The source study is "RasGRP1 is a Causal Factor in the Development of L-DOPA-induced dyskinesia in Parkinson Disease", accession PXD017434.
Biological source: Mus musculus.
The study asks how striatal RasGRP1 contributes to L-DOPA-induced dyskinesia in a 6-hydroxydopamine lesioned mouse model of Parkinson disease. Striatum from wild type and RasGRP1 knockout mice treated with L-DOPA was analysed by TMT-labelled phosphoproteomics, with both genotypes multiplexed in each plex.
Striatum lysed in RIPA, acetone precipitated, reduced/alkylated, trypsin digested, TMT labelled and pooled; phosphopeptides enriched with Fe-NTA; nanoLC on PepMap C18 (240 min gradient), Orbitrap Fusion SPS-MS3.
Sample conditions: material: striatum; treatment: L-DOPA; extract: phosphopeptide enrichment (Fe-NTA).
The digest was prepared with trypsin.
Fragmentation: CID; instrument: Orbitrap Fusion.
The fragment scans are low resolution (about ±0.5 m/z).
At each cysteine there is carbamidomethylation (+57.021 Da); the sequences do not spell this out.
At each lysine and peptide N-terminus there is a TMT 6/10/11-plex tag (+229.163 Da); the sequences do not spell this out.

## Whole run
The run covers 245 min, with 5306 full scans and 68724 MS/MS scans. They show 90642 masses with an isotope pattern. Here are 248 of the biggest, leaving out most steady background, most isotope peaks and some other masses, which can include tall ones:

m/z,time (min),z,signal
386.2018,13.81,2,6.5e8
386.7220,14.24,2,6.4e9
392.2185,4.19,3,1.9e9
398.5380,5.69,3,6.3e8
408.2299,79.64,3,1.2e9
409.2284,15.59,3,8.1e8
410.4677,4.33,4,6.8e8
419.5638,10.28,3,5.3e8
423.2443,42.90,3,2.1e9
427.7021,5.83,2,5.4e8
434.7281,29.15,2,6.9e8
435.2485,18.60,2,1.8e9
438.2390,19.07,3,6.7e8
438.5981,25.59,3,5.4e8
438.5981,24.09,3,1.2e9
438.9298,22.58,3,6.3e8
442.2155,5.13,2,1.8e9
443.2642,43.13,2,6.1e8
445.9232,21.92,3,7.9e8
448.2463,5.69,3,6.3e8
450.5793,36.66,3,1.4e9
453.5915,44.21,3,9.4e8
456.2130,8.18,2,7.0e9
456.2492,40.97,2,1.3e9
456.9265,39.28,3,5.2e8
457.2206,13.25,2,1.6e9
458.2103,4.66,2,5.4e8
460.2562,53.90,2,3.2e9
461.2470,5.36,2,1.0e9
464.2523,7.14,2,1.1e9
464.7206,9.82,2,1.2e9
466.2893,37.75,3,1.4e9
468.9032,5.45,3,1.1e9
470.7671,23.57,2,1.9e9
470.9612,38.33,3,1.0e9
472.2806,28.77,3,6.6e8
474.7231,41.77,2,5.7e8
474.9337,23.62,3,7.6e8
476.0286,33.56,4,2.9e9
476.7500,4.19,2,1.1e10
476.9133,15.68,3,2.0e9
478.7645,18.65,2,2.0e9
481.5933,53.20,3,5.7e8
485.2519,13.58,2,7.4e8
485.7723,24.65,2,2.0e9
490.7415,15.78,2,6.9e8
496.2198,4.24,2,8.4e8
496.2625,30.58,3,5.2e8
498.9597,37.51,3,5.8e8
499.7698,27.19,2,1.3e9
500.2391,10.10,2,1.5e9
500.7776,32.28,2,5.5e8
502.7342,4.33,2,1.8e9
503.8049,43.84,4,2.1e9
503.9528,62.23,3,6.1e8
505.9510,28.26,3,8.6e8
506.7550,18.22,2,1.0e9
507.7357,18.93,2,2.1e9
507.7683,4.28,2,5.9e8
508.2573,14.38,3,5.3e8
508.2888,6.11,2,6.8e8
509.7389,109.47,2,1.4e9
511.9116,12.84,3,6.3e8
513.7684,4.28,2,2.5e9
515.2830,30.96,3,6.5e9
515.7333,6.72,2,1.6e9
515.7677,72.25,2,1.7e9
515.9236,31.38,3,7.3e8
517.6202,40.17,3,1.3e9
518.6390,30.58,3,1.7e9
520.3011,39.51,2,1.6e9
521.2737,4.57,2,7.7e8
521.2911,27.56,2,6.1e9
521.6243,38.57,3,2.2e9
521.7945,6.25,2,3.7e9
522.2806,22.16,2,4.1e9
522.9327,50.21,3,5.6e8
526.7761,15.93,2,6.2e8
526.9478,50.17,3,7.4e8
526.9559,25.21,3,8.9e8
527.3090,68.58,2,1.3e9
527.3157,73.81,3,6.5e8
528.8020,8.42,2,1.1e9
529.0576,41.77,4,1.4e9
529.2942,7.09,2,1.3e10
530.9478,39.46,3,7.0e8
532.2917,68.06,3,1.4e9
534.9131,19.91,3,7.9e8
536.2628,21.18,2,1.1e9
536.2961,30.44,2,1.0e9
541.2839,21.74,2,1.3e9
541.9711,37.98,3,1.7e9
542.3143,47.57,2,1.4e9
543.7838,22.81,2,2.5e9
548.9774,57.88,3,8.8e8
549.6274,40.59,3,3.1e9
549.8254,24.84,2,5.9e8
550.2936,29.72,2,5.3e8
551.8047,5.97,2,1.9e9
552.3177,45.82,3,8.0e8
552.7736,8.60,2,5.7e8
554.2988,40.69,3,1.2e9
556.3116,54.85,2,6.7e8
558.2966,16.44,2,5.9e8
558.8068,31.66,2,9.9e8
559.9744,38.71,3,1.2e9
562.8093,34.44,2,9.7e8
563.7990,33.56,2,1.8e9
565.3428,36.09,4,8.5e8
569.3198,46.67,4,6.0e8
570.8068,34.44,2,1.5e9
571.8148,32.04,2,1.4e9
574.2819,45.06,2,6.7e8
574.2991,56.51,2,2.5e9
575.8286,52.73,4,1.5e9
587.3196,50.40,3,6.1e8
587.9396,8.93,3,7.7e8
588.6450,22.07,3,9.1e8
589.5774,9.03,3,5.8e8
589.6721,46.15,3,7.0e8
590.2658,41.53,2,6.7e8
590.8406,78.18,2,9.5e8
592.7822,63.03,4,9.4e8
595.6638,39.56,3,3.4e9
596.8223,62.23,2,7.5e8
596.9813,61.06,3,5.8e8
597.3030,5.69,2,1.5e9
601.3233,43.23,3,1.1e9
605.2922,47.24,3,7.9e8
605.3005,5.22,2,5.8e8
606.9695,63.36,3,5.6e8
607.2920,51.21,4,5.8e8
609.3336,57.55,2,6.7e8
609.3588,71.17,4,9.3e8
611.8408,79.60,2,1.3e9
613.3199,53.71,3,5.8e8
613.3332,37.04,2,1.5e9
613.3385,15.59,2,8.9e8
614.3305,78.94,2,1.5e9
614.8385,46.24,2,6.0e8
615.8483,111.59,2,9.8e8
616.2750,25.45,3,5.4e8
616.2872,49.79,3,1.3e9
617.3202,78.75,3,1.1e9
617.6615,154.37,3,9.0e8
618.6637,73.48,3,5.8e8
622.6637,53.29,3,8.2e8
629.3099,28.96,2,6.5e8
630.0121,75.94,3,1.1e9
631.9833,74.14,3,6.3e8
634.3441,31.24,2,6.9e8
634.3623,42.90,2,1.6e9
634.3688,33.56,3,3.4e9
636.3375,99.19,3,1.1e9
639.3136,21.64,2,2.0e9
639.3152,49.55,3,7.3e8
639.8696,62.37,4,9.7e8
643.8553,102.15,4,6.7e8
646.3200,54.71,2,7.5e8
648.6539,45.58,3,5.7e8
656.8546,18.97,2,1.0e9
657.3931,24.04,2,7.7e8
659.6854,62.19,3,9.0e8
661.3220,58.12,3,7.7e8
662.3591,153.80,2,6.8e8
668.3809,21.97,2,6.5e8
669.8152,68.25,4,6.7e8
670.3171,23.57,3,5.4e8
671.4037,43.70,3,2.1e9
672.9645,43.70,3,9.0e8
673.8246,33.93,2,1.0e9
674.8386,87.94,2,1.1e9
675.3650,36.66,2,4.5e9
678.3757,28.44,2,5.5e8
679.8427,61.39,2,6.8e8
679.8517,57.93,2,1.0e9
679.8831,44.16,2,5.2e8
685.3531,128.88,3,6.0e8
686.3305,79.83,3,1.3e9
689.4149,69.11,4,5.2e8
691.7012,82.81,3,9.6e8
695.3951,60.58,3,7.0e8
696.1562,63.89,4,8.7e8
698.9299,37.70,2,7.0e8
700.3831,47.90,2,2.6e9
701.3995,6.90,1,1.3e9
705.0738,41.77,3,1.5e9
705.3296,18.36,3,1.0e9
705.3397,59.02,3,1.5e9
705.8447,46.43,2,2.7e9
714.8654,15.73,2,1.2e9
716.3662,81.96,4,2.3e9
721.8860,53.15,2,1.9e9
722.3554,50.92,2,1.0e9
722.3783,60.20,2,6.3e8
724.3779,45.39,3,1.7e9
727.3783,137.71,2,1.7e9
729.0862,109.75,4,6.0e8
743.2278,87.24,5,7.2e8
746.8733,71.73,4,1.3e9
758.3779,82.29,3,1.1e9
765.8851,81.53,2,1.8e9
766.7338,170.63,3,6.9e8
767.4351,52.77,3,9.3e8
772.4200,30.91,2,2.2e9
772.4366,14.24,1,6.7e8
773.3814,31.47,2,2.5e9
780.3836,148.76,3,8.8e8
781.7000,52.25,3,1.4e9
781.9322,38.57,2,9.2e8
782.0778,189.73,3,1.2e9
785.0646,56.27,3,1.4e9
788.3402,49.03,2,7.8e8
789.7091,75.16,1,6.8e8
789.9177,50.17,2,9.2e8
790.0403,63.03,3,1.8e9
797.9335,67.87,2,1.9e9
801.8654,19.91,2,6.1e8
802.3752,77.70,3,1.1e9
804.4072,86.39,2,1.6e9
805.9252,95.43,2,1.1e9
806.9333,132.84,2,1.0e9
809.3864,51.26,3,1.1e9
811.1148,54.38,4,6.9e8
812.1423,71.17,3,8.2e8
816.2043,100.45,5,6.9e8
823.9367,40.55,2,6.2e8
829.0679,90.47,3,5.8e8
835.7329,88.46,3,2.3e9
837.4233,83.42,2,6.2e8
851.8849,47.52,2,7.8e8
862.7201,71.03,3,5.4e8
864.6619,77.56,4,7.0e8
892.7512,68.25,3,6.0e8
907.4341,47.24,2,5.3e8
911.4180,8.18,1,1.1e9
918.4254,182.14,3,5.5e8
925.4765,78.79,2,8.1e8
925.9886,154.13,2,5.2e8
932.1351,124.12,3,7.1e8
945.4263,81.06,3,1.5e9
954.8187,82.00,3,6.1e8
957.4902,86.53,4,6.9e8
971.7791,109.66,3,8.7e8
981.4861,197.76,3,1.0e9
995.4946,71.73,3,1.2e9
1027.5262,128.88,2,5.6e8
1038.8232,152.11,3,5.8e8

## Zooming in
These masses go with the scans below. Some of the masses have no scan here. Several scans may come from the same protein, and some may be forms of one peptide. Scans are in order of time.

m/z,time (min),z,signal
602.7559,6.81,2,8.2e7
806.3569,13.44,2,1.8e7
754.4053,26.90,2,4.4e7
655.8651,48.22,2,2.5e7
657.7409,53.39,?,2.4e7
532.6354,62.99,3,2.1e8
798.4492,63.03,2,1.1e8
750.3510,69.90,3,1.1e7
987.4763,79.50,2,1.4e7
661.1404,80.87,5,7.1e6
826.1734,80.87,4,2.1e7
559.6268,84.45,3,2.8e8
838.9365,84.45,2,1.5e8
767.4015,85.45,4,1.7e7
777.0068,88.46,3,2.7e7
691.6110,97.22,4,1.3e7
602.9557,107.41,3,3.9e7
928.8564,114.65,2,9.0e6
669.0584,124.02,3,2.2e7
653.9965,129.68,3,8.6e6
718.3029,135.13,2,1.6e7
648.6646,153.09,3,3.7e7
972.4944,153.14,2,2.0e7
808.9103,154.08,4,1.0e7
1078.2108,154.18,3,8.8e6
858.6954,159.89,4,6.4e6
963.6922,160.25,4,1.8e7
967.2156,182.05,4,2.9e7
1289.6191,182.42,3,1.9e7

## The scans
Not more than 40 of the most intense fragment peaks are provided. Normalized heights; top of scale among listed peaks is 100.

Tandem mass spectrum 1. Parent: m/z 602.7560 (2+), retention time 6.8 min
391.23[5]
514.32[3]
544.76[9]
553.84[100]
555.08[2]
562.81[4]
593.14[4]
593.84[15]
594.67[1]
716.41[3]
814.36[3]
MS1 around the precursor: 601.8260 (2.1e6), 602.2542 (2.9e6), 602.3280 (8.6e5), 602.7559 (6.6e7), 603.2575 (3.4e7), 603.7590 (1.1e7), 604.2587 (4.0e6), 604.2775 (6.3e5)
Rank 1: TNS(+79.97)SDSER
Probability correct: 0.50
Alternatives: T(+79.97)NSSDSER (0.35); TNSS(+79.97)DSER (0.05)
Protein: Phosphofurin acidic cluster sorting protein 1 (Pacs1, Q8K212)
What each peak is (first sequence):
391.23,y3
514.32,b3-H3PO4
553.84,precursor-H3PO4++
593.14,y5
593.84,precursor-H2O++
716.41,b5-H3PO4
814.36,b5

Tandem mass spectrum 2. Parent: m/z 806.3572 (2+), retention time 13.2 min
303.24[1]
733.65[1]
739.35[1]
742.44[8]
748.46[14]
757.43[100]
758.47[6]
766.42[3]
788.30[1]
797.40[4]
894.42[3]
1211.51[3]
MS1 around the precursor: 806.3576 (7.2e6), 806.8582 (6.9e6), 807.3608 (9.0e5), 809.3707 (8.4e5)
Rank 1: GGAGGGPGGS(+79.97)GGGSSQR
Probability correct: 0.25
Alternatives: GGAGGGPGGSGGGSS(+79.97)QR (0.20); GGAGGGPGGSGGGS(+79.97)SQR (0.15); another sequence or form (0.40)
Protein: Phosphofurin acidic cluster sorting protein 1 (Pacs1, Q8K212), if the peptide is right
What each peak is (first sequence):
303.24,y2
757.43,precursor-H3PO4++
1211.51,b15-H3PO4

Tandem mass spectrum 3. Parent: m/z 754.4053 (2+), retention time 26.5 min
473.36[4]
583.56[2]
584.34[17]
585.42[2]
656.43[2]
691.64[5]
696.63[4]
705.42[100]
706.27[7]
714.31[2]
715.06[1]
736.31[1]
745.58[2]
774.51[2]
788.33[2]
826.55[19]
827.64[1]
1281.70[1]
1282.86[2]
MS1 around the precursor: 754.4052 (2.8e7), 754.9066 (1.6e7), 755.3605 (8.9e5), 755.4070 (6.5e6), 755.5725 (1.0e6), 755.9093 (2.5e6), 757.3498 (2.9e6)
Rank 1: RES(+79.97)PPAGQK
Probability correct: 0.60
Alternatives: another sequence or form (0.40)
Protein: Rap1 GTPase-activating protein 1 (Rap1gap, A2ALS5), if the peptide is right
What each peak is:
584.34,b3-H3PO4
585.42,b3-H3PO4 M+1
705.42,precursor-H3PO4++
745.58,precursor-H2O++
826.55,y6
827.64,y6 M+1

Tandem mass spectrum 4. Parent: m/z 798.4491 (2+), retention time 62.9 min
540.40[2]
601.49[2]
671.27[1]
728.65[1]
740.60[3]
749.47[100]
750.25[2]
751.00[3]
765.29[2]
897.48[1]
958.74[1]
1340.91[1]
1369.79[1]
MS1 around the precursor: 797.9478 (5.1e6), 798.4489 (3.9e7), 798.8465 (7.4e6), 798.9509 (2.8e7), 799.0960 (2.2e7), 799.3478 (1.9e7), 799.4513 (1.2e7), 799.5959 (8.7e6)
Rank 1: QLS(+79.97)KPLSER
Probability correct: 0.90
Protein: Phosphofurin acidic cluster sorting protein 1 (Pacs1, Q8K212)
What each peak is:
540.40,b3-H3PO4
601.49,y5
749.47,precursor-H3PO4++
897.48,b4-H3PO4

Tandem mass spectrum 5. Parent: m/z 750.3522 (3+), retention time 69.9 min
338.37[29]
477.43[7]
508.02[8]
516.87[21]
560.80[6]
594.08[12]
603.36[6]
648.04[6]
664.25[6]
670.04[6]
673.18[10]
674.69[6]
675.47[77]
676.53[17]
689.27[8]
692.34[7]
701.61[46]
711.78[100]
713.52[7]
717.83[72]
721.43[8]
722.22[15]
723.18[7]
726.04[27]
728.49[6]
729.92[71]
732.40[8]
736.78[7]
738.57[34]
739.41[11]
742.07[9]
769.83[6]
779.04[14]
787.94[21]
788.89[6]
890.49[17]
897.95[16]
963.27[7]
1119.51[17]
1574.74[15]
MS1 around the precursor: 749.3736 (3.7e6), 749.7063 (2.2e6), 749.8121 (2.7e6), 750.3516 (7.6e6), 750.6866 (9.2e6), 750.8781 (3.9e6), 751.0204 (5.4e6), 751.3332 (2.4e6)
Rank 1: SENSSTQSS(+79.97)PEMPTTK
Probability correct: 0.70
Alternatives: SENSSTQS(+79.97)SPEMPTTK (0.10); another sequence or form (0.20)
Protein: Rap1 GTPase-activating protein 1 (Rap1gap, A2ALS5), if the peptide is right
What each peak is (first sequence):
338.37,y4++
477.43,y2
516.87,b8-H2O++ or y7++
673.18,b11-H3PO4++
675.47,y4
676.53,y4 M+1
713.52,b11-H2O++
717.83,precursor-H3PO4+++
722.22,b11++
738.57,b12-H3PO4++
779.04,b12-H2O++
787.94,b12++
963.27,b7
1119.51,b9-H3PO4
1574.74,b12

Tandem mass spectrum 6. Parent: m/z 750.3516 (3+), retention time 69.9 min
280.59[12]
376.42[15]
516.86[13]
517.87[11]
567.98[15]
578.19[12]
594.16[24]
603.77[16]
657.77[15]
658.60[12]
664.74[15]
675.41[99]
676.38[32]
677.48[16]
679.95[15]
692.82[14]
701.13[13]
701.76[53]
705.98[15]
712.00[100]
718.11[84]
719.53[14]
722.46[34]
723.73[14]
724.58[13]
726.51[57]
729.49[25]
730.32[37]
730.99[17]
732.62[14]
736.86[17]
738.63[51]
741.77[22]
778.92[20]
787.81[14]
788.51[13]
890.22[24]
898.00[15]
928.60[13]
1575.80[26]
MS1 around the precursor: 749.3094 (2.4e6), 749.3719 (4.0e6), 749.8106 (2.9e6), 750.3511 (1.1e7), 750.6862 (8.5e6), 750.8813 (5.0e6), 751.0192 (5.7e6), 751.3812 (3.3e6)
Rank 1: SENSS(+79.97)TQSSPEMPTTK
Probability correct: 0.30
Alternatives: SENS(+79.97)STQSSPEMPTTK (0.20); SENSSTQSS(+79.97)PEMPTTK (0.20); SENSST(+79.97)QSSPEMPTTK (0.10); another sequence or form (0.20)
Protein: Rap1 GTPase-activating protein 1 (Rap1gap, A2ALS5), if the peptide is right
What each peak is (first sequence):
376.42,y1
516.86,b8-H3PO4++ or y7++
578.19,y3
603.77,y9++
657.77,b10++
675.41,y4
676.38,y4 M+1
718.11,precursor-H3PO4+++
722.46,b11++
738.63,b12-H3PO4++
778.92,b12-H2O++
787.81,b12++ or b13-H3PO4++
928.60,b15-H2O++

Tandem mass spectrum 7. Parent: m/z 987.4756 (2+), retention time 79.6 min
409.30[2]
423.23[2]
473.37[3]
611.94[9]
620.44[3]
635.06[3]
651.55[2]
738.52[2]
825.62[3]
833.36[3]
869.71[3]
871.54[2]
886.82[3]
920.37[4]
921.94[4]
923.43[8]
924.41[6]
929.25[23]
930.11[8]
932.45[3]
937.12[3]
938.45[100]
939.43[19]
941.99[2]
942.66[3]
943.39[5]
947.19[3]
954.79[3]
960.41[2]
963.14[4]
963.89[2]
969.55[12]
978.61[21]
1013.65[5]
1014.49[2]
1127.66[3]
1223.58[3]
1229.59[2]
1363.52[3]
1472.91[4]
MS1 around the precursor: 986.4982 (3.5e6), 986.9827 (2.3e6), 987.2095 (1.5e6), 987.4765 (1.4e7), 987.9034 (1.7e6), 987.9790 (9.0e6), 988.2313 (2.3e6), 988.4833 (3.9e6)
Rank 1: SSS(+79.97)FGSVSTSSTSSK
Probability correct: 0.40
Alternatives: S(+79.97)SSFGSVSTSSTSSK (0.25); SS(+79.97)SFGSVSTSSTSSK (0.20); SSSFGS(+79.97)VSTSSTSSK (0.10)
Protein: Sorting nexin-16 (Snx16, Q8C080)
What each peak is (first sequence):
473.37,b3-H3PO4
620.44,b4-H3PO4
651.55,y4
738.52,y5
825.62,y6
938.45,precursor-H3PO4++
943.39,b7-H2O
978.61,precursor-H2O++
1013.65,y8
1014.49,y8 M+1
1472.91,y13-H3PO4

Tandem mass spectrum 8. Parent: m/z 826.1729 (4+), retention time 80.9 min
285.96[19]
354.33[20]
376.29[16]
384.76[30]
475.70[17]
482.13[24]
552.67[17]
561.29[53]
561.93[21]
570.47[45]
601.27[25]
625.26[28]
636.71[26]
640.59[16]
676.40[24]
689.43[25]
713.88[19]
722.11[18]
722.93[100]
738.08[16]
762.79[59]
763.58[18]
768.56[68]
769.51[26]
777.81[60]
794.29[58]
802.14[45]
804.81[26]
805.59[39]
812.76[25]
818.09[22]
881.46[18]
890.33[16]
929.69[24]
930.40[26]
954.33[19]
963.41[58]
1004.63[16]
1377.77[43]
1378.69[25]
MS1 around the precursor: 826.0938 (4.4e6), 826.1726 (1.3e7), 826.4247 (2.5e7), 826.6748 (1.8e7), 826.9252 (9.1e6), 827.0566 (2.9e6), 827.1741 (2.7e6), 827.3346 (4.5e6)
Rank 1: GSGVAQS(+79.97)PQQQPQQQPPQPQQPTPPK
Probability correct: 0.85
Alternatives: another sequence or form (0.15)
Protein: Phosphofurin acidic cluster sorting protein 1 (Pacs1, Q8K212)
What each peak is:
285.96,y3++
376.29,y1
384.76,y5++
561.29,y8++ or b9++
570.47,y3
601.27,b5
640.59,b11-H3PO4++
738.08,b12++
768.56,y5
769.51,y5 M+1
929.69,b16-H3PO4++
930.40,b15++
954.33,y15-H2O++
963.41,y15++
1377.77,b11
1378.69,b11 M+1

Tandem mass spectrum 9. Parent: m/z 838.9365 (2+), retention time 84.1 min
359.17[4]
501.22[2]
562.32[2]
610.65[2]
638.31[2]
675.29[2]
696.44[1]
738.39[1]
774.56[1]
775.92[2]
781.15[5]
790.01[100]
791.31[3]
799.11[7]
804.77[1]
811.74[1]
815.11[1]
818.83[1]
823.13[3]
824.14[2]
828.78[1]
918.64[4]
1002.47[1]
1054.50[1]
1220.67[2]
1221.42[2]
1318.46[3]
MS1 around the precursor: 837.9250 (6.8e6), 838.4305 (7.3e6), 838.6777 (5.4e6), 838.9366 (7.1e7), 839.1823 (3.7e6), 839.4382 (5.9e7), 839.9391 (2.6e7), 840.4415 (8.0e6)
Rank 1: EPS(+79.97)LHEIGEK
Probability correct: 0.99
Protein: Fibroblast growth factor 12 (Fgf12, P61329)
What each peak is:
562.32,y3
638.31,b4-H3PO4
675.29,y4
790.01,precursor-H3PO4++
1220.67,y9-H3PO4
1318.46,y9

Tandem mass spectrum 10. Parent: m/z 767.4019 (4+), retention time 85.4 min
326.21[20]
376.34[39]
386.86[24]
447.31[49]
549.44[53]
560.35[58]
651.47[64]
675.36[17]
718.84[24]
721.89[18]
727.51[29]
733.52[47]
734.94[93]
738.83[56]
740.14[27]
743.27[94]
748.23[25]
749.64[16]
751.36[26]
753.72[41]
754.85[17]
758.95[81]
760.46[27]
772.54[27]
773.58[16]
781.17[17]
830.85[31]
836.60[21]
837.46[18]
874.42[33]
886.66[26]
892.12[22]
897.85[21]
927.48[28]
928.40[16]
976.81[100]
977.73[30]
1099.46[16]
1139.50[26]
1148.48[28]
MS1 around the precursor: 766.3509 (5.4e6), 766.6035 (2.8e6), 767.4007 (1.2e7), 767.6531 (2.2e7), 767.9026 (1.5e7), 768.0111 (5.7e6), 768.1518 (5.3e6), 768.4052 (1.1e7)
Rank 1: KPNTVSTSHSGSFT(+79.97)PNNPDLAK
Probability correct: 0.45
Alternatives: KPNTVSTSHSGS(+79.97)FTPNNPDLAK (0.15); KPNTVSTSHS(+79.97)GSFTPNNPDLAK (0.10); KPNTVSTS(+79.97)HSGSFTPNNPDLAK (0.10); another sequence or form (0.20)
Protein: Rap1 GTPase-activating protein 1 (Rap1gap, A2ALS5), if the peptide is right
What each peak is (first sequence):
376.34,y1
386.86,y5++
447.31,y2
549.44,y8++
560.35,y3
675.36,y4
743.27,precursor-H3PO4++++
749.64,b10++
772.54,y5
773.58,y5 M+1
836.60,b19+++
874.42,b20+++
886.66,y6
892.12,y15-H3PO4++ or b21-H2O+++
897.85,y14++ or b21+++
1099.46,b17-H3PO4++
1148.48,b17++

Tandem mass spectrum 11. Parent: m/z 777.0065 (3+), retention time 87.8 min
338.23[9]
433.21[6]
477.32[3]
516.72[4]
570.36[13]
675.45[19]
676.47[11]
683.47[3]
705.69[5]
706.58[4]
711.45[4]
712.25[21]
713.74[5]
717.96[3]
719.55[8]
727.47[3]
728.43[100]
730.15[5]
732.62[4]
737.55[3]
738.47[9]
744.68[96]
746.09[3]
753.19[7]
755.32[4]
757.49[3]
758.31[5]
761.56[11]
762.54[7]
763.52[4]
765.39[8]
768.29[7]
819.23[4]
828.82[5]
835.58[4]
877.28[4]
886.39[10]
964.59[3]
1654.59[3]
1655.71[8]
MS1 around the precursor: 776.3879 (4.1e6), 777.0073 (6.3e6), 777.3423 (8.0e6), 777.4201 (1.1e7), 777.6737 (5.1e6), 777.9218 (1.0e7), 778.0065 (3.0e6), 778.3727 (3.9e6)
Rank 1: SENSSTQS(+79.97)S(+79.97)PEMPTTK
Probability correct: 0.30
Alternatives: SENS(+79.97)STQSS(+79.97)PEMPTTK (0.15); S(+79.97)ENSSTQSS(+79.97)PEMPTTK (0.10); SENSS(+79.97)TQSS(+79.97)PEMPTTK (0.10); another sequence or form (0.35)
Protein: Rap1 GTPase-activating protein 1 (Rap1gap, A2ALS5), if the peptide is right
What each peak is (first sequence):
338.23,y4++
477.32,y2
675.45,y4
744.68,precursor-H3PO4+++
753.19,b11-H2O++
835.58,b6
1654.59,b12

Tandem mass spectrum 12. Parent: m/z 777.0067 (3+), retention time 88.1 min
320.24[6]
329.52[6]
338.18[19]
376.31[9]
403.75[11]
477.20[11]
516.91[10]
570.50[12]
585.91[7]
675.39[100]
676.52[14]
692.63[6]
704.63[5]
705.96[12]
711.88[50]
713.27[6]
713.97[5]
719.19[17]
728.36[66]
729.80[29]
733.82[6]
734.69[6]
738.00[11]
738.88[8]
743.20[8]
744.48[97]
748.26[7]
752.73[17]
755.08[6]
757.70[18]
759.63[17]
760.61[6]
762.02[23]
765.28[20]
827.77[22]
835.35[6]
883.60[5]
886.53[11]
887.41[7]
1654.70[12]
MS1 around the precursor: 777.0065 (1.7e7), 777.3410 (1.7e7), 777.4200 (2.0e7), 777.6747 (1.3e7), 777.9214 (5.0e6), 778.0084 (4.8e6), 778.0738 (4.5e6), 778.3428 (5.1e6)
Rank 1: SENSSTQS(+79.97)S(+79.97)PEMPTTK
Probability correct: 0.60
Alternatives: SENS(+79.97)STQSS(+79.97)PEMPTTK (0.05); SENSST(+79.97)QSS(+79.97)PEMPTTK (0.05); another sequence or form (0.30)
Protein: Rap1 GTPase-activating protein 1 (Rap1gap, A2ALS5), if the peptide is right
What each peak is (first sequence):
338.18,y4++
376.31,y1
403.75,y5++
477.20,y2
516.91,b8-H3PO4++ or y7++
675.39,y4
676.52,y4 M+1
713.27,b11-H3PO4++
744.48,precursor-H3PO4+++
748.26,y10++
762.02,b11++
827.77,b12++ or b13-H3PO4++
835.35,b6
1654.70,b12

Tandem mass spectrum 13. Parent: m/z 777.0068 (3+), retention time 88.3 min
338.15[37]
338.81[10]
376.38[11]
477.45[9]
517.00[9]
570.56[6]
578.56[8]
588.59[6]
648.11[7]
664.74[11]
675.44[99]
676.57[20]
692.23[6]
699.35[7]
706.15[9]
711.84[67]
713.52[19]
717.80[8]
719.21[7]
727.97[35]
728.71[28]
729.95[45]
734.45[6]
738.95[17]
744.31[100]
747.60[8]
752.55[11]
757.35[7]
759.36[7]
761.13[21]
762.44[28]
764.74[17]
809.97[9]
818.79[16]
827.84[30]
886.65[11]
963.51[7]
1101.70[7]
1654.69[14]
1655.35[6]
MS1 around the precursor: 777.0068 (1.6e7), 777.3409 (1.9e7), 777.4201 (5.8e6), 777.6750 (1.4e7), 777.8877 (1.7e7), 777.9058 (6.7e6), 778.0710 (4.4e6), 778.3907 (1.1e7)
Rank 1: SENSSTQS(+79.97)S(+79.97)PEMPTTK
Probability correct: 0.80
Alternatives: SENSST(+79.97)QSS(+79.97)PEMPTTK (0.05); another sequence or form (0.15)
Protein: Rap1 GTPase-activating protein 1 (Rap1gap, A2ALS5)
What each peak is (first sequence):
338.15,y4++
376.38,y1
477.45,y2
517.00,b8-H3PO4++ or y7++
578.56,y3
675.44,y4
676.57,y4 M+1
713.52,b11-H3PO4++
734.45,b5
738.95,y10-H2O++
744.31,precursor-H3PO4+++
762.44,b11++
818.79,b12-H2O++
827.84,b12++
963.51,b7
1101.70,y8-H3PO4
1654.69,b12

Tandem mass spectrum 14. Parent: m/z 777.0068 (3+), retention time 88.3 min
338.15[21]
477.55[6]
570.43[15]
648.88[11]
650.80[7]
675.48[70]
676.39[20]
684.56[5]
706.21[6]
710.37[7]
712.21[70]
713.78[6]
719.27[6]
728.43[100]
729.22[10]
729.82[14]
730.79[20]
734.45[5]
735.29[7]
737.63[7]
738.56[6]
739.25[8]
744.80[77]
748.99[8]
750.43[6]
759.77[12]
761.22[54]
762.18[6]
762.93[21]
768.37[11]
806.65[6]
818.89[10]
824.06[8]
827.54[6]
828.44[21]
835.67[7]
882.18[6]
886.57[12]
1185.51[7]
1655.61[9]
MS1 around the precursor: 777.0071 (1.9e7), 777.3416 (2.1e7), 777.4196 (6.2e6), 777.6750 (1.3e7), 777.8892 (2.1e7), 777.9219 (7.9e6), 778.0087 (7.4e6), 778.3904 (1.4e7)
Rank 1: SENSSTQS(+79.97)S(+79.97)PEMPTTK
Probability correct: 0.50
Alternatives: SENSST(+79.97)QSS(+79.97)PEMPTTK (0.15); SENS(+79.97)STQSS(+79.97)PEMPTTK (0.05); SENSS(+79.97)TQSS(+79.97)PEMPTTK (0.05); another sequence or form (0.25)
Protein: Rap1 GTPase-activating protein 1 (Rap1gap, A2ALS5), if the peptide is right
What each peak is (first sequence):
338.15,y4++
477.55,y2
648.88,b10-H3PO4++
675.48,y4
676.39,y4 M+1
713.78,b11-H3PO4++
734.45,b5
739.25,y10-NH3++ or y10-H2O++
744.80,precursor-H3PO4+++
806.65,y5
818.89,b12-H2O++
827.54,b13-H3PO4++

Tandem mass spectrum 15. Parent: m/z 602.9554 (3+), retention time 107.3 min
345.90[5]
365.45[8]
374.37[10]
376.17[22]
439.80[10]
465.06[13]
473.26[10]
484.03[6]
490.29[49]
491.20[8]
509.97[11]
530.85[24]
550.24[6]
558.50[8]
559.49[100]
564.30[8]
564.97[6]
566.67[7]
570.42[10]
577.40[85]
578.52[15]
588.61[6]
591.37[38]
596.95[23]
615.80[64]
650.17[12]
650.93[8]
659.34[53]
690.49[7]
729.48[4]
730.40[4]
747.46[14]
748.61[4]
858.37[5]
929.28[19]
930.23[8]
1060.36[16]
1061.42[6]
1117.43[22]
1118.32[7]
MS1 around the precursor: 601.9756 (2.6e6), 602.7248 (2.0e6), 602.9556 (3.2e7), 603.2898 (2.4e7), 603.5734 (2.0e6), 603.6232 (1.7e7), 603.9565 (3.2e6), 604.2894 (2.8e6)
Rank 1: SQS(+79.97)MDAMGLSNK
Probability correct: 0.70
Alternatives: S(+79.97)QSMDAMGLSNK (0.30)
Protein: Rap1 GTPase-activating protein 1 (Rap1gap, A2ALS5)
What each peak is (first sequence):
345.90,y4++
374.37,y5++
376.17,y1
439.80,y6++
465.06,b6++
473.26,y2-NH3
490.29,y2
491.20,y2 M+1
530.85,b7++
550.24,b8-H2O++
559.49,b8++
566.67,b9-H3PO4++
570.42,precursor-H3PO4+++
577.40,y3
578.52,y3 M+1
596.95,precursor-H2O+++
615.80,b9++
650.17,b10-H2O++
659.34,b10++
690.49,y4
729.48,y5-H2O
730.40,y5-NH3
747.46,y5
748.61,y5 M+1
858.37,b5
929.28,b6
930.23,b6 M+1
1060.36,b7
1061.42,b7 M+1
1117.43,b8
1118.32,b8 M+1

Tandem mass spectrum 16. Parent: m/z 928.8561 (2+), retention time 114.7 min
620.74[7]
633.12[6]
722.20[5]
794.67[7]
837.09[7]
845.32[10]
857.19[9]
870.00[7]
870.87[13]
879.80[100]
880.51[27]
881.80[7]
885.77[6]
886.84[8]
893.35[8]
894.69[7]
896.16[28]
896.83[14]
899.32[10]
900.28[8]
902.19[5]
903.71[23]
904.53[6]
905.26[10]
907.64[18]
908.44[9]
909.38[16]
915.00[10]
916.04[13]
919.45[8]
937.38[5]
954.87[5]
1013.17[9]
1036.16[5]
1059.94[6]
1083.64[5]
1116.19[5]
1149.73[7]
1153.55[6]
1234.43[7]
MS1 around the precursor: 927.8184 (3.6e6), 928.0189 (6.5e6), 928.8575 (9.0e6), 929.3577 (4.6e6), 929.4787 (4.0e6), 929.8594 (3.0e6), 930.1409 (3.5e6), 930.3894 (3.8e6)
Rank 1: DFDDDS(+79.97)DDEATFR
Probability correct: 0.85
Alternatives: another sequence or form (0.15)
Protein: Poly(A) binding protein, cytoplasmic 1-like 2A (Pabpc1l2a, A0ABA7IW68)
What each peak is:
722.20,b4
879.80,precursor-H3PO4++
1234.43,b8

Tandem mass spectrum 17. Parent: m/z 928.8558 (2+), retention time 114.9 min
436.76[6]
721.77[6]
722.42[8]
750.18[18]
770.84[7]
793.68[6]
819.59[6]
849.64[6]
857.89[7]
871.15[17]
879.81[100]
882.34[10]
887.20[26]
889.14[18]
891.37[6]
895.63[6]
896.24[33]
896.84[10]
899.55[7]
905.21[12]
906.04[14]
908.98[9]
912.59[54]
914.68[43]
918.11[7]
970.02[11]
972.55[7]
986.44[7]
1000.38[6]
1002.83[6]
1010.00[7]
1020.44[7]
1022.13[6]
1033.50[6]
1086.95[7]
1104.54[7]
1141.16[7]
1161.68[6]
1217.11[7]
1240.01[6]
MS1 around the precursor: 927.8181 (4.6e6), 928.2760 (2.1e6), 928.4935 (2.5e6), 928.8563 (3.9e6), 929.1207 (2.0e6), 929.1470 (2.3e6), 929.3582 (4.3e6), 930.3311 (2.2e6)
Rank 1: DFDDDS(+79.97)DDEATFR
Probability correct: 0.75
Alternatives: DFDDDSDDEAT(+79.97)FR (0.15)
Protein: Poly(A) binding protein, cytoplasmic 1-like 2A (Pabpc1l2a, A0ABA7IW68)
What each peak is (first sequence):
722.42,b4
879.81,precursor-H3PO4++
986.44,b6-H2O
1020.44,y8

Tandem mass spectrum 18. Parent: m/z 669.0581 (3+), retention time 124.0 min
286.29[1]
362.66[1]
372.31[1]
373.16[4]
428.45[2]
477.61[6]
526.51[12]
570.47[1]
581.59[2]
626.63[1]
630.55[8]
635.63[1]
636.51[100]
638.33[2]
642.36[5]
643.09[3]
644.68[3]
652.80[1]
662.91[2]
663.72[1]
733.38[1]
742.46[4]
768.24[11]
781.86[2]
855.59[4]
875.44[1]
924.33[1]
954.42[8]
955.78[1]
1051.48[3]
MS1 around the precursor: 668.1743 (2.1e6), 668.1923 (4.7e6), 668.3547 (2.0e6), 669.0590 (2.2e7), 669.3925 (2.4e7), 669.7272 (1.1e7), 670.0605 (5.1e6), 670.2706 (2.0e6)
Rank 1: AAGISLIVPGKS(+79.97)PTR
Probability correct: 0.95
Protein: Rap1 GTPase-activating protein 1 (Rap1gap, A2ALS5)
What each peak is:
373.16,y3
636.51,precursor-H3PO4+++
742.46,b6
768.24,b12-H3PO4++ or y13-H3PO4++
855.59,b7
954.42,y6

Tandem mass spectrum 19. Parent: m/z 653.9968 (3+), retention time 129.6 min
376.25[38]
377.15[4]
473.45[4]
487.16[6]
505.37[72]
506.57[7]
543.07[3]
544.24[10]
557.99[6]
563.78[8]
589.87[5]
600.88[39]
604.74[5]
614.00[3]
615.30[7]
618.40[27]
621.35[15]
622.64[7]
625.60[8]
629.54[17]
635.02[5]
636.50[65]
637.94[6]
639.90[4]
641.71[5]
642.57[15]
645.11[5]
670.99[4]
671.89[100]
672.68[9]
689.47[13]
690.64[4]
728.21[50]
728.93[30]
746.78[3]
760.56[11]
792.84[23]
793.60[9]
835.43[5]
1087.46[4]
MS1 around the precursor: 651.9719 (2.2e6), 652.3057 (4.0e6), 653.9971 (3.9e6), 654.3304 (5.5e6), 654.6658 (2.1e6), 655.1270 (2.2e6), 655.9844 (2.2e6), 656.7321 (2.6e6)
Rank 1: DTTS(+79.97)PM(+15.99)ELAALEK
Probability correct: 0.75
Alternatives: DTT(+79.97)SPM(+15.99)ELAALEK (0.15); DT(+79.97)TSPM(+15.99)ELAALEK (0.10)
Protein: Phosphofurin acidic cluster sorting protein 1 (Pacs1, Q8K212)
What each peak is (first sequence):
376.25,y1
377.15,y1 M+1
505.37,y2
544.24,b7++
600.88,b8++
618.40,y3
621.35,precursor-H3PO4+++
636.50,b9++
671.89,b10++
689.47,y4
690.64,y4 M+1
728.21,b11++
760.56,y5
792.84,b12++
1087.46,b7

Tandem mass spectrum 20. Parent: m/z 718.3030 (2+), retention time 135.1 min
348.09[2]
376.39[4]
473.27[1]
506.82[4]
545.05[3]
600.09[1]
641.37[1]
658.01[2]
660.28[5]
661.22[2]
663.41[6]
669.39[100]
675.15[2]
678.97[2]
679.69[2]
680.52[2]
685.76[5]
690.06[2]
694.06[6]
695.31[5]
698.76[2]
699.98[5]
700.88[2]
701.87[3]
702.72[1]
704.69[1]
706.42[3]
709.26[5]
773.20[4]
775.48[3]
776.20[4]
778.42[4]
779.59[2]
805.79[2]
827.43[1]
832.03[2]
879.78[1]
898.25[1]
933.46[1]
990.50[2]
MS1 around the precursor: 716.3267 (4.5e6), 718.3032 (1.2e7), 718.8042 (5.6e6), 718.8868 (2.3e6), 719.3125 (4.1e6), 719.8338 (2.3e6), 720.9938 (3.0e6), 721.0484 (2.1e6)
Rank 1: none found

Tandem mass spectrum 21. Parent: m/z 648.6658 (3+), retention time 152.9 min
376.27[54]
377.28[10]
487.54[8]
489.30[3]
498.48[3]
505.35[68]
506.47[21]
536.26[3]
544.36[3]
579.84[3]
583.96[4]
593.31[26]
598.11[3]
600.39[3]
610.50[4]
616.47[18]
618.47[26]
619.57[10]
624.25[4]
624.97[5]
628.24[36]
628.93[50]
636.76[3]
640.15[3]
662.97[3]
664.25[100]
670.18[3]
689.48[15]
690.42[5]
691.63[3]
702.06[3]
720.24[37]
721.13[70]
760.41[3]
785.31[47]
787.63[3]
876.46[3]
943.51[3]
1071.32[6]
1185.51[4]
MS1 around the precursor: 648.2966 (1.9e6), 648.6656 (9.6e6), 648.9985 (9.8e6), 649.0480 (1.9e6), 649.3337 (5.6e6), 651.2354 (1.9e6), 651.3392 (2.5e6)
Rank 1: DTTS(+79.97)PMELAALEK
Probability correct: 0.70
Alternatives: DTT(+79.97)SPMELAALEK (0.15); DT(+79.97)TSPMELAALEK (0.15)
Protein: Phosphofurin acidic cluster sorting protein 1 (Pacs1, Q8K212)
What each peak is (first sequence):
376.27,y1
377.28,y1 M+1
505.35,y2
506.47,y2 M+1
536.26,b7++
583.96,b8-H2O++
600.39,y3-H2O
618.47,y3
619.57,y3 M+1
628.24,b9++
664.25,b10++
689.48,y4
720.24,b11++
760.41,y5
785.31,b12++
1071.32,b7

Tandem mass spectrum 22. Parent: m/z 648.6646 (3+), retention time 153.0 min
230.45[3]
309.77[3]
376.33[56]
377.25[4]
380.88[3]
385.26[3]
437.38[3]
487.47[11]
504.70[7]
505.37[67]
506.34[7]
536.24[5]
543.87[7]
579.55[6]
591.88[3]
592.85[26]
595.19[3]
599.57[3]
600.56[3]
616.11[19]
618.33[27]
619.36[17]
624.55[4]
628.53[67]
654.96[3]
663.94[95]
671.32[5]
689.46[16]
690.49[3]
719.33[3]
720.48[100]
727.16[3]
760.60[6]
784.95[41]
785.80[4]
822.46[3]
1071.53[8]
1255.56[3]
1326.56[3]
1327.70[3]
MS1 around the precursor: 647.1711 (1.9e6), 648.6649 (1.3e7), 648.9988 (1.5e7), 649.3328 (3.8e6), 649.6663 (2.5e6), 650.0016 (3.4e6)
Rank 1: DTTS(+79.97)PMELAALEK
Probability correct: 0.75
Alternatives: DTT(+79.97)SPMELAALEK (0.10); DT(+79.97)TSPMELAALEK (0.10)
Protein: Phosphofurin acidic cluster sorting protein 1 (Pacs1, Q8K212)
What each peak is (first sequence):
309.77,y3++
376.33,y1
377.25,y1 M+1
380.88,y5++
437.38,y6++
487.47,b7-H3PO4++
505.37,y2
506.34,y2 M+1
536.24,b7++
543.87,b8-H3PO4++
579.55,b9-H3PO4++
592.85,b8++
618.33,y3
628.53,b9++
654.96,b10-H2O++
663.94,b10++
671.32,b11-H3PO4++
689.46,y4
720.48,b11++
760.60,y5
784.95,b12++
1071.53,b7
1255.56,b9
1326.56,b10
1327.70,b10 M+1

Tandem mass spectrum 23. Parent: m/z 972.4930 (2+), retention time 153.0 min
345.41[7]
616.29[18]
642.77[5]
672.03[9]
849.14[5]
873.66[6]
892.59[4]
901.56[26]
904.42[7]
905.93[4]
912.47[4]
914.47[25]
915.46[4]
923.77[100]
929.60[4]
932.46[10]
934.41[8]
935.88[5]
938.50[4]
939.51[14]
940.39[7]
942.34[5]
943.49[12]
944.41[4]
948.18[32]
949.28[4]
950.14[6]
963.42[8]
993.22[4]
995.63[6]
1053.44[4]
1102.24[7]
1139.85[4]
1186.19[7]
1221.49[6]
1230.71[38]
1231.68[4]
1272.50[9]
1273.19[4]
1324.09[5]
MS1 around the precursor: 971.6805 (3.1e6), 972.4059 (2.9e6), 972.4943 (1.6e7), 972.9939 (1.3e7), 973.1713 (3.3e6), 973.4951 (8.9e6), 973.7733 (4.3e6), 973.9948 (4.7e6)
Rank 1: DTTS(+79.97)PMELAALEK
Probability correct: 0.75
Alternatives: DT(+79.97)TSPMELAALEK (0.10); DTT(+79.97)SPMELAALEK (0.05)
Protein: Phosphofurin acidic cluster sorting protein 1 (Pacs1, Q8K212)
What each peak is (first sequence):
345.41,b1
616.29,b4-H3PO4
873.66,y6
914.47,a6
923.77,precursor-H3PO4++
942.34,b6
1053.44,b7-H2O
1230.71,y9
1231.68,y9 M+1

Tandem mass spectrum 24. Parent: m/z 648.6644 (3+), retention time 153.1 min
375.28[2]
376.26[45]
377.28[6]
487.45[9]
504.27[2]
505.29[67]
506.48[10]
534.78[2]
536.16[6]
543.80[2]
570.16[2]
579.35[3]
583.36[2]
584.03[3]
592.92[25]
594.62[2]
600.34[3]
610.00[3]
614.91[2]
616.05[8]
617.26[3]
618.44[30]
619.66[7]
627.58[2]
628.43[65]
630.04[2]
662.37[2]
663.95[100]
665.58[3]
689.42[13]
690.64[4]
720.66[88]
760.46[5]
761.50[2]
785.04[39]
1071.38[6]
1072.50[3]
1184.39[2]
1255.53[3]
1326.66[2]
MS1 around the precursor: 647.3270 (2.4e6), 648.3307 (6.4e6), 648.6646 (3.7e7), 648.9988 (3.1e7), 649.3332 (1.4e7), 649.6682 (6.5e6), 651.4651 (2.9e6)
Rank 1: DTTS(+79.97)PMELAALEK
Probability correct: 0.65
Alternatives: DT(+79.97)TSPMELAALEK (0.15); DTT(+79.97)SPMELAALEK (0.15)
Protein: Phosphofurin acidic cluster sorting protein 1 (Pacs1, Q8K212)
What each peak is (first sequence):
376.26,y1
377.28,y1 M+1
487.45,b7-H3PO4++
505.29,y2
506.48,y2 M+1
536.16,b7++
543.80,b8-H3PO4++
579.35,b9-H3PO4++
592.92,b8++
600.34,y3-H2O
614.91,b10-H3PO4++
618.44,y3
628.43,b9++
663.95,b10++
689.42,y4
720.66,b11++
760.46,y5
761.50,y5 M+1
785.04,b12++
1071.38,b7
1072.50,b7 M+1
1255.53,b9
1326.66,b10

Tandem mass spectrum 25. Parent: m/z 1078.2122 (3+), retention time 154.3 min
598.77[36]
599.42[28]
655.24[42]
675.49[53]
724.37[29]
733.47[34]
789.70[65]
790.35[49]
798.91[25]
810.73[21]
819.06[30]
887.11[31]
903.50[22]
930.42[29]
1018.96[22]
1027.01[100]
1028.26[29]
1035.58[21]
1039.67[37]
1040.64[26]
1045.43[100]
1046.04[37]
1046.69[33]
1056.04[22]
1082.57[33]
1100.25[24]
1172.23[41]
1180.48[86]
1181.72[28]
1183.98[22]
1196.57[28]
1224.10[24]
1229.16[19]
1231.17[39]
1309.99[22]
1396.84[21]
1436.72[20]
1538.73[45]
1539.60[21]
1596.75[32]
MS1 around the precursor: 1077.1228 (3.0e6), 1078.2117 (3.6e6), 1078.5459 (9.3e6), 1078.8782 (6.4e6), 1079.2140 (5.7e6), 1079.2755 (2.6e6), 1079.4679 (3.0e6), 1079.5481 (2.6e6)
Rank 1: WIEGTNHEISSLPETEPLQS(+79.97)PTTK
Probability correct: 0.85
Alternatives: another sequence or form (0.15)
Protein: Rap1 GTPase-activating protein 1 (Rap1gap, A2ALS5)
What each peak is:
598.77,b8++
655.24,b9++ or y9++
675.49,y4
798.91,b12++
819.06,y12++
930.42,b6
1018.96,y16++
1027.01,b16++
1045.43,precursor-H3PO4+++
1082.57,y8-H3PO4
1180.48,y8
1196.57,b8
1596.75,b12

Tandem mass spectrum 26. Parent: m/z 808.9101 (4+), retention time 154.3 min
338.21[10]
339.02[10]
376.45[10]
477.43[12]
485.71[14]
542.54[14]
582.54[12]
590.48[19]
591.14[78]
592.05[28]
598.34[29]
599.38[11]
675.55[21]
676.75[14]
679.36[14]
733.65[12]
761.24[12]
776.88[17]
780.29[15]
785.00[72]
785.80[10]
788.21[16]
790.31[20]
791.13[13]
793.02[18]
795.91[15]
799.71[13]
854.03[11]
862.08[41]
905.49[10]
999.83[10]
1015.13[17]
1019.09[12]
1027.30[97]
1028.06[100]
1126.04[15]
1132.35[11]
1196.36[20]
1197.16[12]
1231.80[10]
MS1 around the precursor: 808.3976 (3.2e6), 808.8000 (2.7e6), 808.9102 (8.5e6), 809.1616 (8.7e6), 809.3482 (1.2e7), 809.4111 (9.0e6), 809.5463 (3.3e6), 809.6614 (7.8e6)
The same neutral mass as scan 25, in a different charge state and at about the same time. The peaks in common include scan 25's b16++, y4 and y16++.
Rank 1: WIEGTNHEISSLPETEPLQS(+79.97)PTTK
Probability correct: 0.85
Alternatives: another sequence or form (0.15)
Protein: Rap1 GTPase-activating protein 1 (Rap1gap, A2ALS5)
What each peak is:
338.21,y4++
376.45,y1
477.43,y2
485.71,y6++
591.14,y8++
675.55,y4
1019.09,y16++
1027.30,b16++
1132.35,b18++
1196.36,b19++ or b8

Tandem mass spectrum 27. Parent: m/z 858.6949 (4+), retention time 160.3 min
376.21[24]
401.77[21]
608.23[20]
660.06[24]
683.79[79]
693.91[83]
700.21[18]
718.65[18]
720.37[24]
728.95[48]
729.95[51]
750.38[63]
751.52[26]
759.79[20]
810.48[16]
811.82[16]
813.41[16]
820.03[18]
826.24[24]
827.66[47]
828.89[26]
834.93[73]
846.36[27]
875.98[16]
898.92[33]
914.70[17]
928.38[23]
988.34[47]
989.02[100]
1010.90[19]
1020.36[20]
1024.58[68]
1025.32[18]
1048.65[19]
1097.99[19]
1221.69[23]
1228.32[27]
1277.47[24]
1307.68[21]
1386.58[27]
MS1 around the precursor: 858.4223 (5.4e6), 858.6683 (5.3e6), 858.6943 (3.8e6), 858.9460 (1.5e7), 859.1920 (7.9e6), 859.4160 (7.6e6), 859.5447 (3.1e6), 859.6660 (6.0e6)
Rank 1: none found

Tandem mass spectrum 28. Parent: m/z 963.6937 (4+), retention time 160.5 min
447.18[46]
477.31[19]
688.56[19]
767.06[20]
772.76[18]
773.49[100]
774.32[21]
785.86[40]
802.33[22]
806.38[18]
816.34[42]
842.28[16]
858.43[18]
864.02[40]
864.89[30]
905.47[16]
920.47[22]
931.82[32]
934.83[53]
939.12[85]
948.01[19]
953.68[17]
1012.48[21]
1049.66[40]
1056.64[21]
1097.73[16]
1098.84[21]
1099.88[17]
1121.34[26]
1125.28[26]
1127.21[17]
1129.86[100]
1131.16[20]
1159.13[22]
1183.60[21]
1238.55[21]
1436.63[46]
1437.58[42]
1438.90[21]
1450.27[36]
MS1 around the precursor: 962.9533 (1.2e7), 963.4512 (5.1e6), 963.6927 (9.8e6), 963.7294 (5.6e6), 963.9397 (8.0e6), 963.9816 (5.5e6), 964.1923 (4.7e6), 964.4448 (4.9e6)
Rank 1: EAEEQHPEAVNWEDRPST(+79.97)PTILGYEVMEER picked at isotope +1
Probability correct: 0.55
Alternatives: EAEEQHPEAVNWEDRPS(+79.97)TPTILGYEVMEER picked at isotope +1 (0.30); another sequence or form (0.15)
Protein: Sorting nexin-16 (Snx16, Q8C080)
What each peak is (first sequence):
477.31,b6++
816.34,b5
939.12,precursor-H3PO4++++
1012.48,y8
1238.55,y10
1436.63,y12
1437.58,y12 M+1

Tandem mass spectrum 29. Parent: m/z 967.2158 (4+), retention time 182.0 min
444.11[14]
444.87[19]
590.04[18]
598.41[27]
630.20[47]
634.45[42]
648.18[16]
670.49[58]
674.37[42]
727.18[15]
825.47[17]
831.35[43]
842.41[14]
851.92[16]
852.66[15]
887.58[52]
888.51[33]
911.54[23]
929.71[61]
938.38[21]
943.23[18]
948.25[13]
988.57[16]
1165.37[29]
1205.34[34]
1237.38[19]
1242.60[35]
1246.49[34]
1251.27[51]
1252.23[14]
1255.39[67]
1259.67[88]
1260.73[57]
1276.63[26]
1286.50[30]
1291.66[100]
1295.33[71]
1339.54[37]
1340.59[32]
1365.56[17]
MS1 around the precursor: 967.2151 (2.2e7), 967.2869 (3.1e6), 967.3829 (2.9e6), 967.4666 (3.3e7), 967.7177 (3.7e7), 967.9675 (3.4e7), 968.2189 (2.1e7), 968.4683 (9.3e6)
Rank 1: VGLVEDS(+79.97)PSTAGDGDDSPVVSLTVPSTSPPSSSGLSR
Probability correct: 0.30
Alternatives: VGLVEDSPSTAGDGDDS(+79.97)PVVSLTVPSTSPPSSSGLSR (0.25); VGLVEDSPS(+79.97)TAGDGDDSPVVSLTVPSTSPPSSSGLSR (0.15); VGLVEDSPSTAGDGDDSPVVS(+79.97)LTVPSTSPPSSSGLSR (0.05); another sequence or form (0.25)
Protein: Phosphofurin acidic cluster sorting protein 1 (Pacs1, Q8K212), if the peptide is right
What each peak is (first sequence):
598.41,b4
842.41,b6
887.58,y9
888.51,y9 M+1
911.54,b7-H3PO4
929.71,y19++
1165.37,y24++
1251.27,y26++
1259.67,y13
1260.73,y13 M+1
1276.63,b10-H2O
1286.50,y27++
1295.33,b24-H2O++
1365.56,b11

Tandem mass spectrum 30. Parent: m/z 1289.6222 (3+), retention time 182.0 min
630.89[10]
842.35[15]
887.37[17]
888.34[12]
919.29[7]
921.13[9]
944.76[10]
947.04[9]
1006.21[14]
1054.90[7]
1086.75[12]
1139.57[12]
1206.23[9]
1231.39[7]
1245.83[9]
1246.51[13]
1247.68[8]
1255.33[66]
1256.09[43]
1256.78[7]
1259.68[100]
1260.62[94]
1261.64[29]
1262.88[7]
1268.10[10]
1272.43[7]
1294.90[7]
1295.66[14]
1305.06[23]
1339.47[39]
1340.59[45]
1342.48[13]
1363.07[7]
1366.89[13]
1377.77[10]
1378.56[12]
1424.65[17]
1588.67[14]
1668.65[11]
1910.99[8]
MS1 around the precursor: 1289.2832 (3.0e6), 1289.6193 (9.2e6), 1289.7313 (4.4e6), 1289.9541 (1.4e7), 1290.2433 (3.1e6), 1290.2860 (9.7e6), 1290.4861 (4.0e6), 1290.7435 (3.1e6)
Rank 1: VGLVEDSPSTAGDGDDS(+79.97)PVVSLTVPSTSPPSSSGLSR picked at isotope +1
Probability correct: 0.15
Alternatives: VGLVEDSPSTAGDGDDSPVVSLTVPSTS(+79.97)PPSSSGLSR picked at isotope +1 (0.15); VGLVEDS(+79.97)PSTAGDGDDSPVVSLTVPSTSPPSSSGLSR picked at isotope +1 (0.15); another sequence or form (0.55)
Protein: Phosphofurin acidic cluster sorting protein 1 (Pacs1, Q8K212), if the peptide is right
What each peak is (first sequence):
842.35,b6
887.37,y9
1245.83,b23-H2O++
1255.33,b24-H3PO4++
1256.78,precursor-H3PO4+++
1259.68,y13
1260.62,y13 M+1
1294.90,b24-H2O++
1340.59,y14-H2O
1342.48,b12
1668.65,b33-H3PO4++

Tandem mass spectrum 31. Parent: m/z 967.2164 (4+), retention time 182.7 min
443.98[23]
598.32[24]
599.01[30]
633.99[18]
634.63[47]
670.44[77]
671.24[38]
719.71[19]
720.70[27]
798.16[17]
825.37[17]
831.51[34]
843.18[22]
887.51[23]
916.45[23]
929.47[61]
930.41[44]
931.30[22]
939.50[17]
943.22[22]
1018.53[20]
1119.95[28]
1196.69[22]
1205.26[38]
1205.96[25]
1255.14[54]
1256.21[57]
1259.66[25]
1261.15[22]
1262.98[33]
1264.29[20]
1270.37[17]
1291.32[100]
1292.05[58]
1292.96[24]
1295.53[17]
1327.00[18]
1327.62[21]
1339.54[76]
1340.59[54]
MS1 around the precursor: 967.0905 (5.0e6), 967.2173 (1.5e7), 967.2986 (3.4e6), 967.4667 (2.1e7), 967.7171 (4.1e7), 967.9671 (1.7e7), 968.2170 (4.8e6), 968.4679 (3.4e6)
Rank 1: VGLVEDSPSTAGDGDDSPVVSLTVPSTS(+79.97)PPSSSGLSR
Probability correct: 0.65
Alternatives: VGLVEDSPSTAGDGDDSPVVSLTVPS(+79.97)TSPPSSSGLSR (0.10); VGLVEDSPSTAGDGDDSPVVSLTVPST(+79.97)SPPSSSGLSR (0.10); another sequence or form (0.15)
Protein: Phosphofurin acidic cluster sorting protein 1 (Pacs1, Q8K212)
What each peak is (first sequence):
598.32,b4
670.44,y13++
719.71,y14++
887.51,y9
916.45,b17++
929.47,b7
930.41,b7 M+1
1196.69,b10-H2O or y24-NH3++
1205.26,y24++
1255.14,b24-H2O++
1262.98,y25++
1264.29,b24++
1291.32,y26++
1327.00,y27++
1339.54,y13
1340.59,y13 M+1

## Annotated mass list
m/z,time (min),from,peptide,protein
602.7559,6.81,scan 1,TNS(+79.97)SDSER (site uncertain),Pacs1
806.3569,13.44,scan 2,GGAGGGPGGS(+79.97)GGGSSQR (only a guess),"Pacs1, if the peptide is right"
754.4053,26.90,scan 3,RES(+79.97)PPAGQK (uncertain),"Rap1gap, if the peptide is right"
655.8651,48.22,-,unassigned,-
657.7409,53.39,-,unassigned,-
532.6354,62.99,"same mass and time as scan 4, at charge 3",QLS(+79.97)KPLSER,Pacs1
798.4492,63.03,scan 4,QLS(+79.97)KPLSER,Pacs1
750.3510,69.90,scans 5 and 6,SENSSTQSS(+79.97)PEMPTTK (uncertain),"Rap1gap, if the peptide is right"
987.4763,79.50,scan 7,SSS(+79.97)FGSVSTSSTSSK (site uncertain),Snx16
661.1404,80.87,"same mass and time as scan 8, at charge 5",GSGVAQS(+79.97)PQQQPQQQPPQPQQPTPPK,Pacs1
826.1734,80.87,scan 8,GSGVAQS(+79.97)PQQQPQQQPPQPQQPTPPK,Pacs1
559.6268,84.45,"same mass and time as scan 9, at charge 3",EPS(+79.97)LHEIGEK,Fgf12
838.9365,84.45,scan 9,EPS(+79.97)LHEIGEK,Fgf12
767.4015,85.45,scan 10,KPNTVSTSHSGSFT(+79.97)PNNPDLAK (only a guess),"Rap1gap, if the peptide is right"
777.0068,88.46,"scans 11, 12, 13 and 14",SENSSTQS(+79.97)S(+79.97)PEMPTTK (site uncertain),Rap1gap
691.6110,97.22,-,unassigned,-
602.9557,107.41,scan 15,SQS(+79.97)MDAMGLSNK (site uncertain),Rap1gap
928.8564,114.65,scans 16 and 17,DFDDDS(+79.97)DDEATFR,Pabpc1l2a
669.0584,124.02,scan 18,AAGISLIVPGKS(+79.97)PTR,Rap1gap
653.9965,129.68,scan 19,DTTS(+79.97)PM(+15.99)ELAALEK (site uncertain),Pacs1
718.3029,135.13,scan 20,unassigned,-
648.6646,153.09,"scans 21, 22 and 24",DTTS(+79.97)PMELAALEK (site uncertain),Pacs1
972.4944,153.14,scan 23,DTTS(+79.97)PMELAALEK (site uncertain),Pacs1
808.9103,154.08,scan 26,WIEGTNHEISSLPETEPLQS(+79.97)PTTK,Rap1gap
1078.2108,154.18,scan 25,WIEGTNHEISSLPETEPLQS(+79.97)PTTK,Rap1gap
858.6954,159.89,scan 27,unassigned,-
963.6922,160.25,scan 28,EAEEQHPEAVNWEDRPST(+79.97)PTILGYEVMEER picked at isotope +1 (site uncertain),Snx16
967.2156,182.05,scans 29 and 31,VGLVEDSPSTAGDGDDSPVVSLTVPSTS(+79.97)PPSSSGLSR (site uncertain),Pacs1
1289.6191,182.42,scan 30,VGLVEDSPSTAGDGDDS(+79.97)PVVSLTVPSTSPPSSSGLSR picked at isotope +1 (only a guess),"Pacs1, if the peptide is right"

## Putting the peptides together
- Scans 1, 4, 8, 19, 21, 22, 23, 24 and 31: 5 peptides of Phosphofurin acidic cluster sorting protein 1 (Pacs1, Q8K212). These scans cover residues 22-47, 425-437, 515-531 and 752-788 of its 961 residues. Scans 2, 29 and 30 may belong here too.
- Scans 7 and 28: 2 peptides of Sorting nexin-16 (Snx16, Q8C080). These scans cover residues 27-41 and 92-121 of its 344 residues.
- Scans 13, 15, 18, 25 and 26: 4 peptides of Rap1 GTPase-activating protein 1 (Rap1gap, A2ALS5). These scans cover residues 55-78, 439-450, 473-487 and 534-549 of its 663 residues. Scans 3, 5, 6, 10, 11, 12 and 14 may belong here too.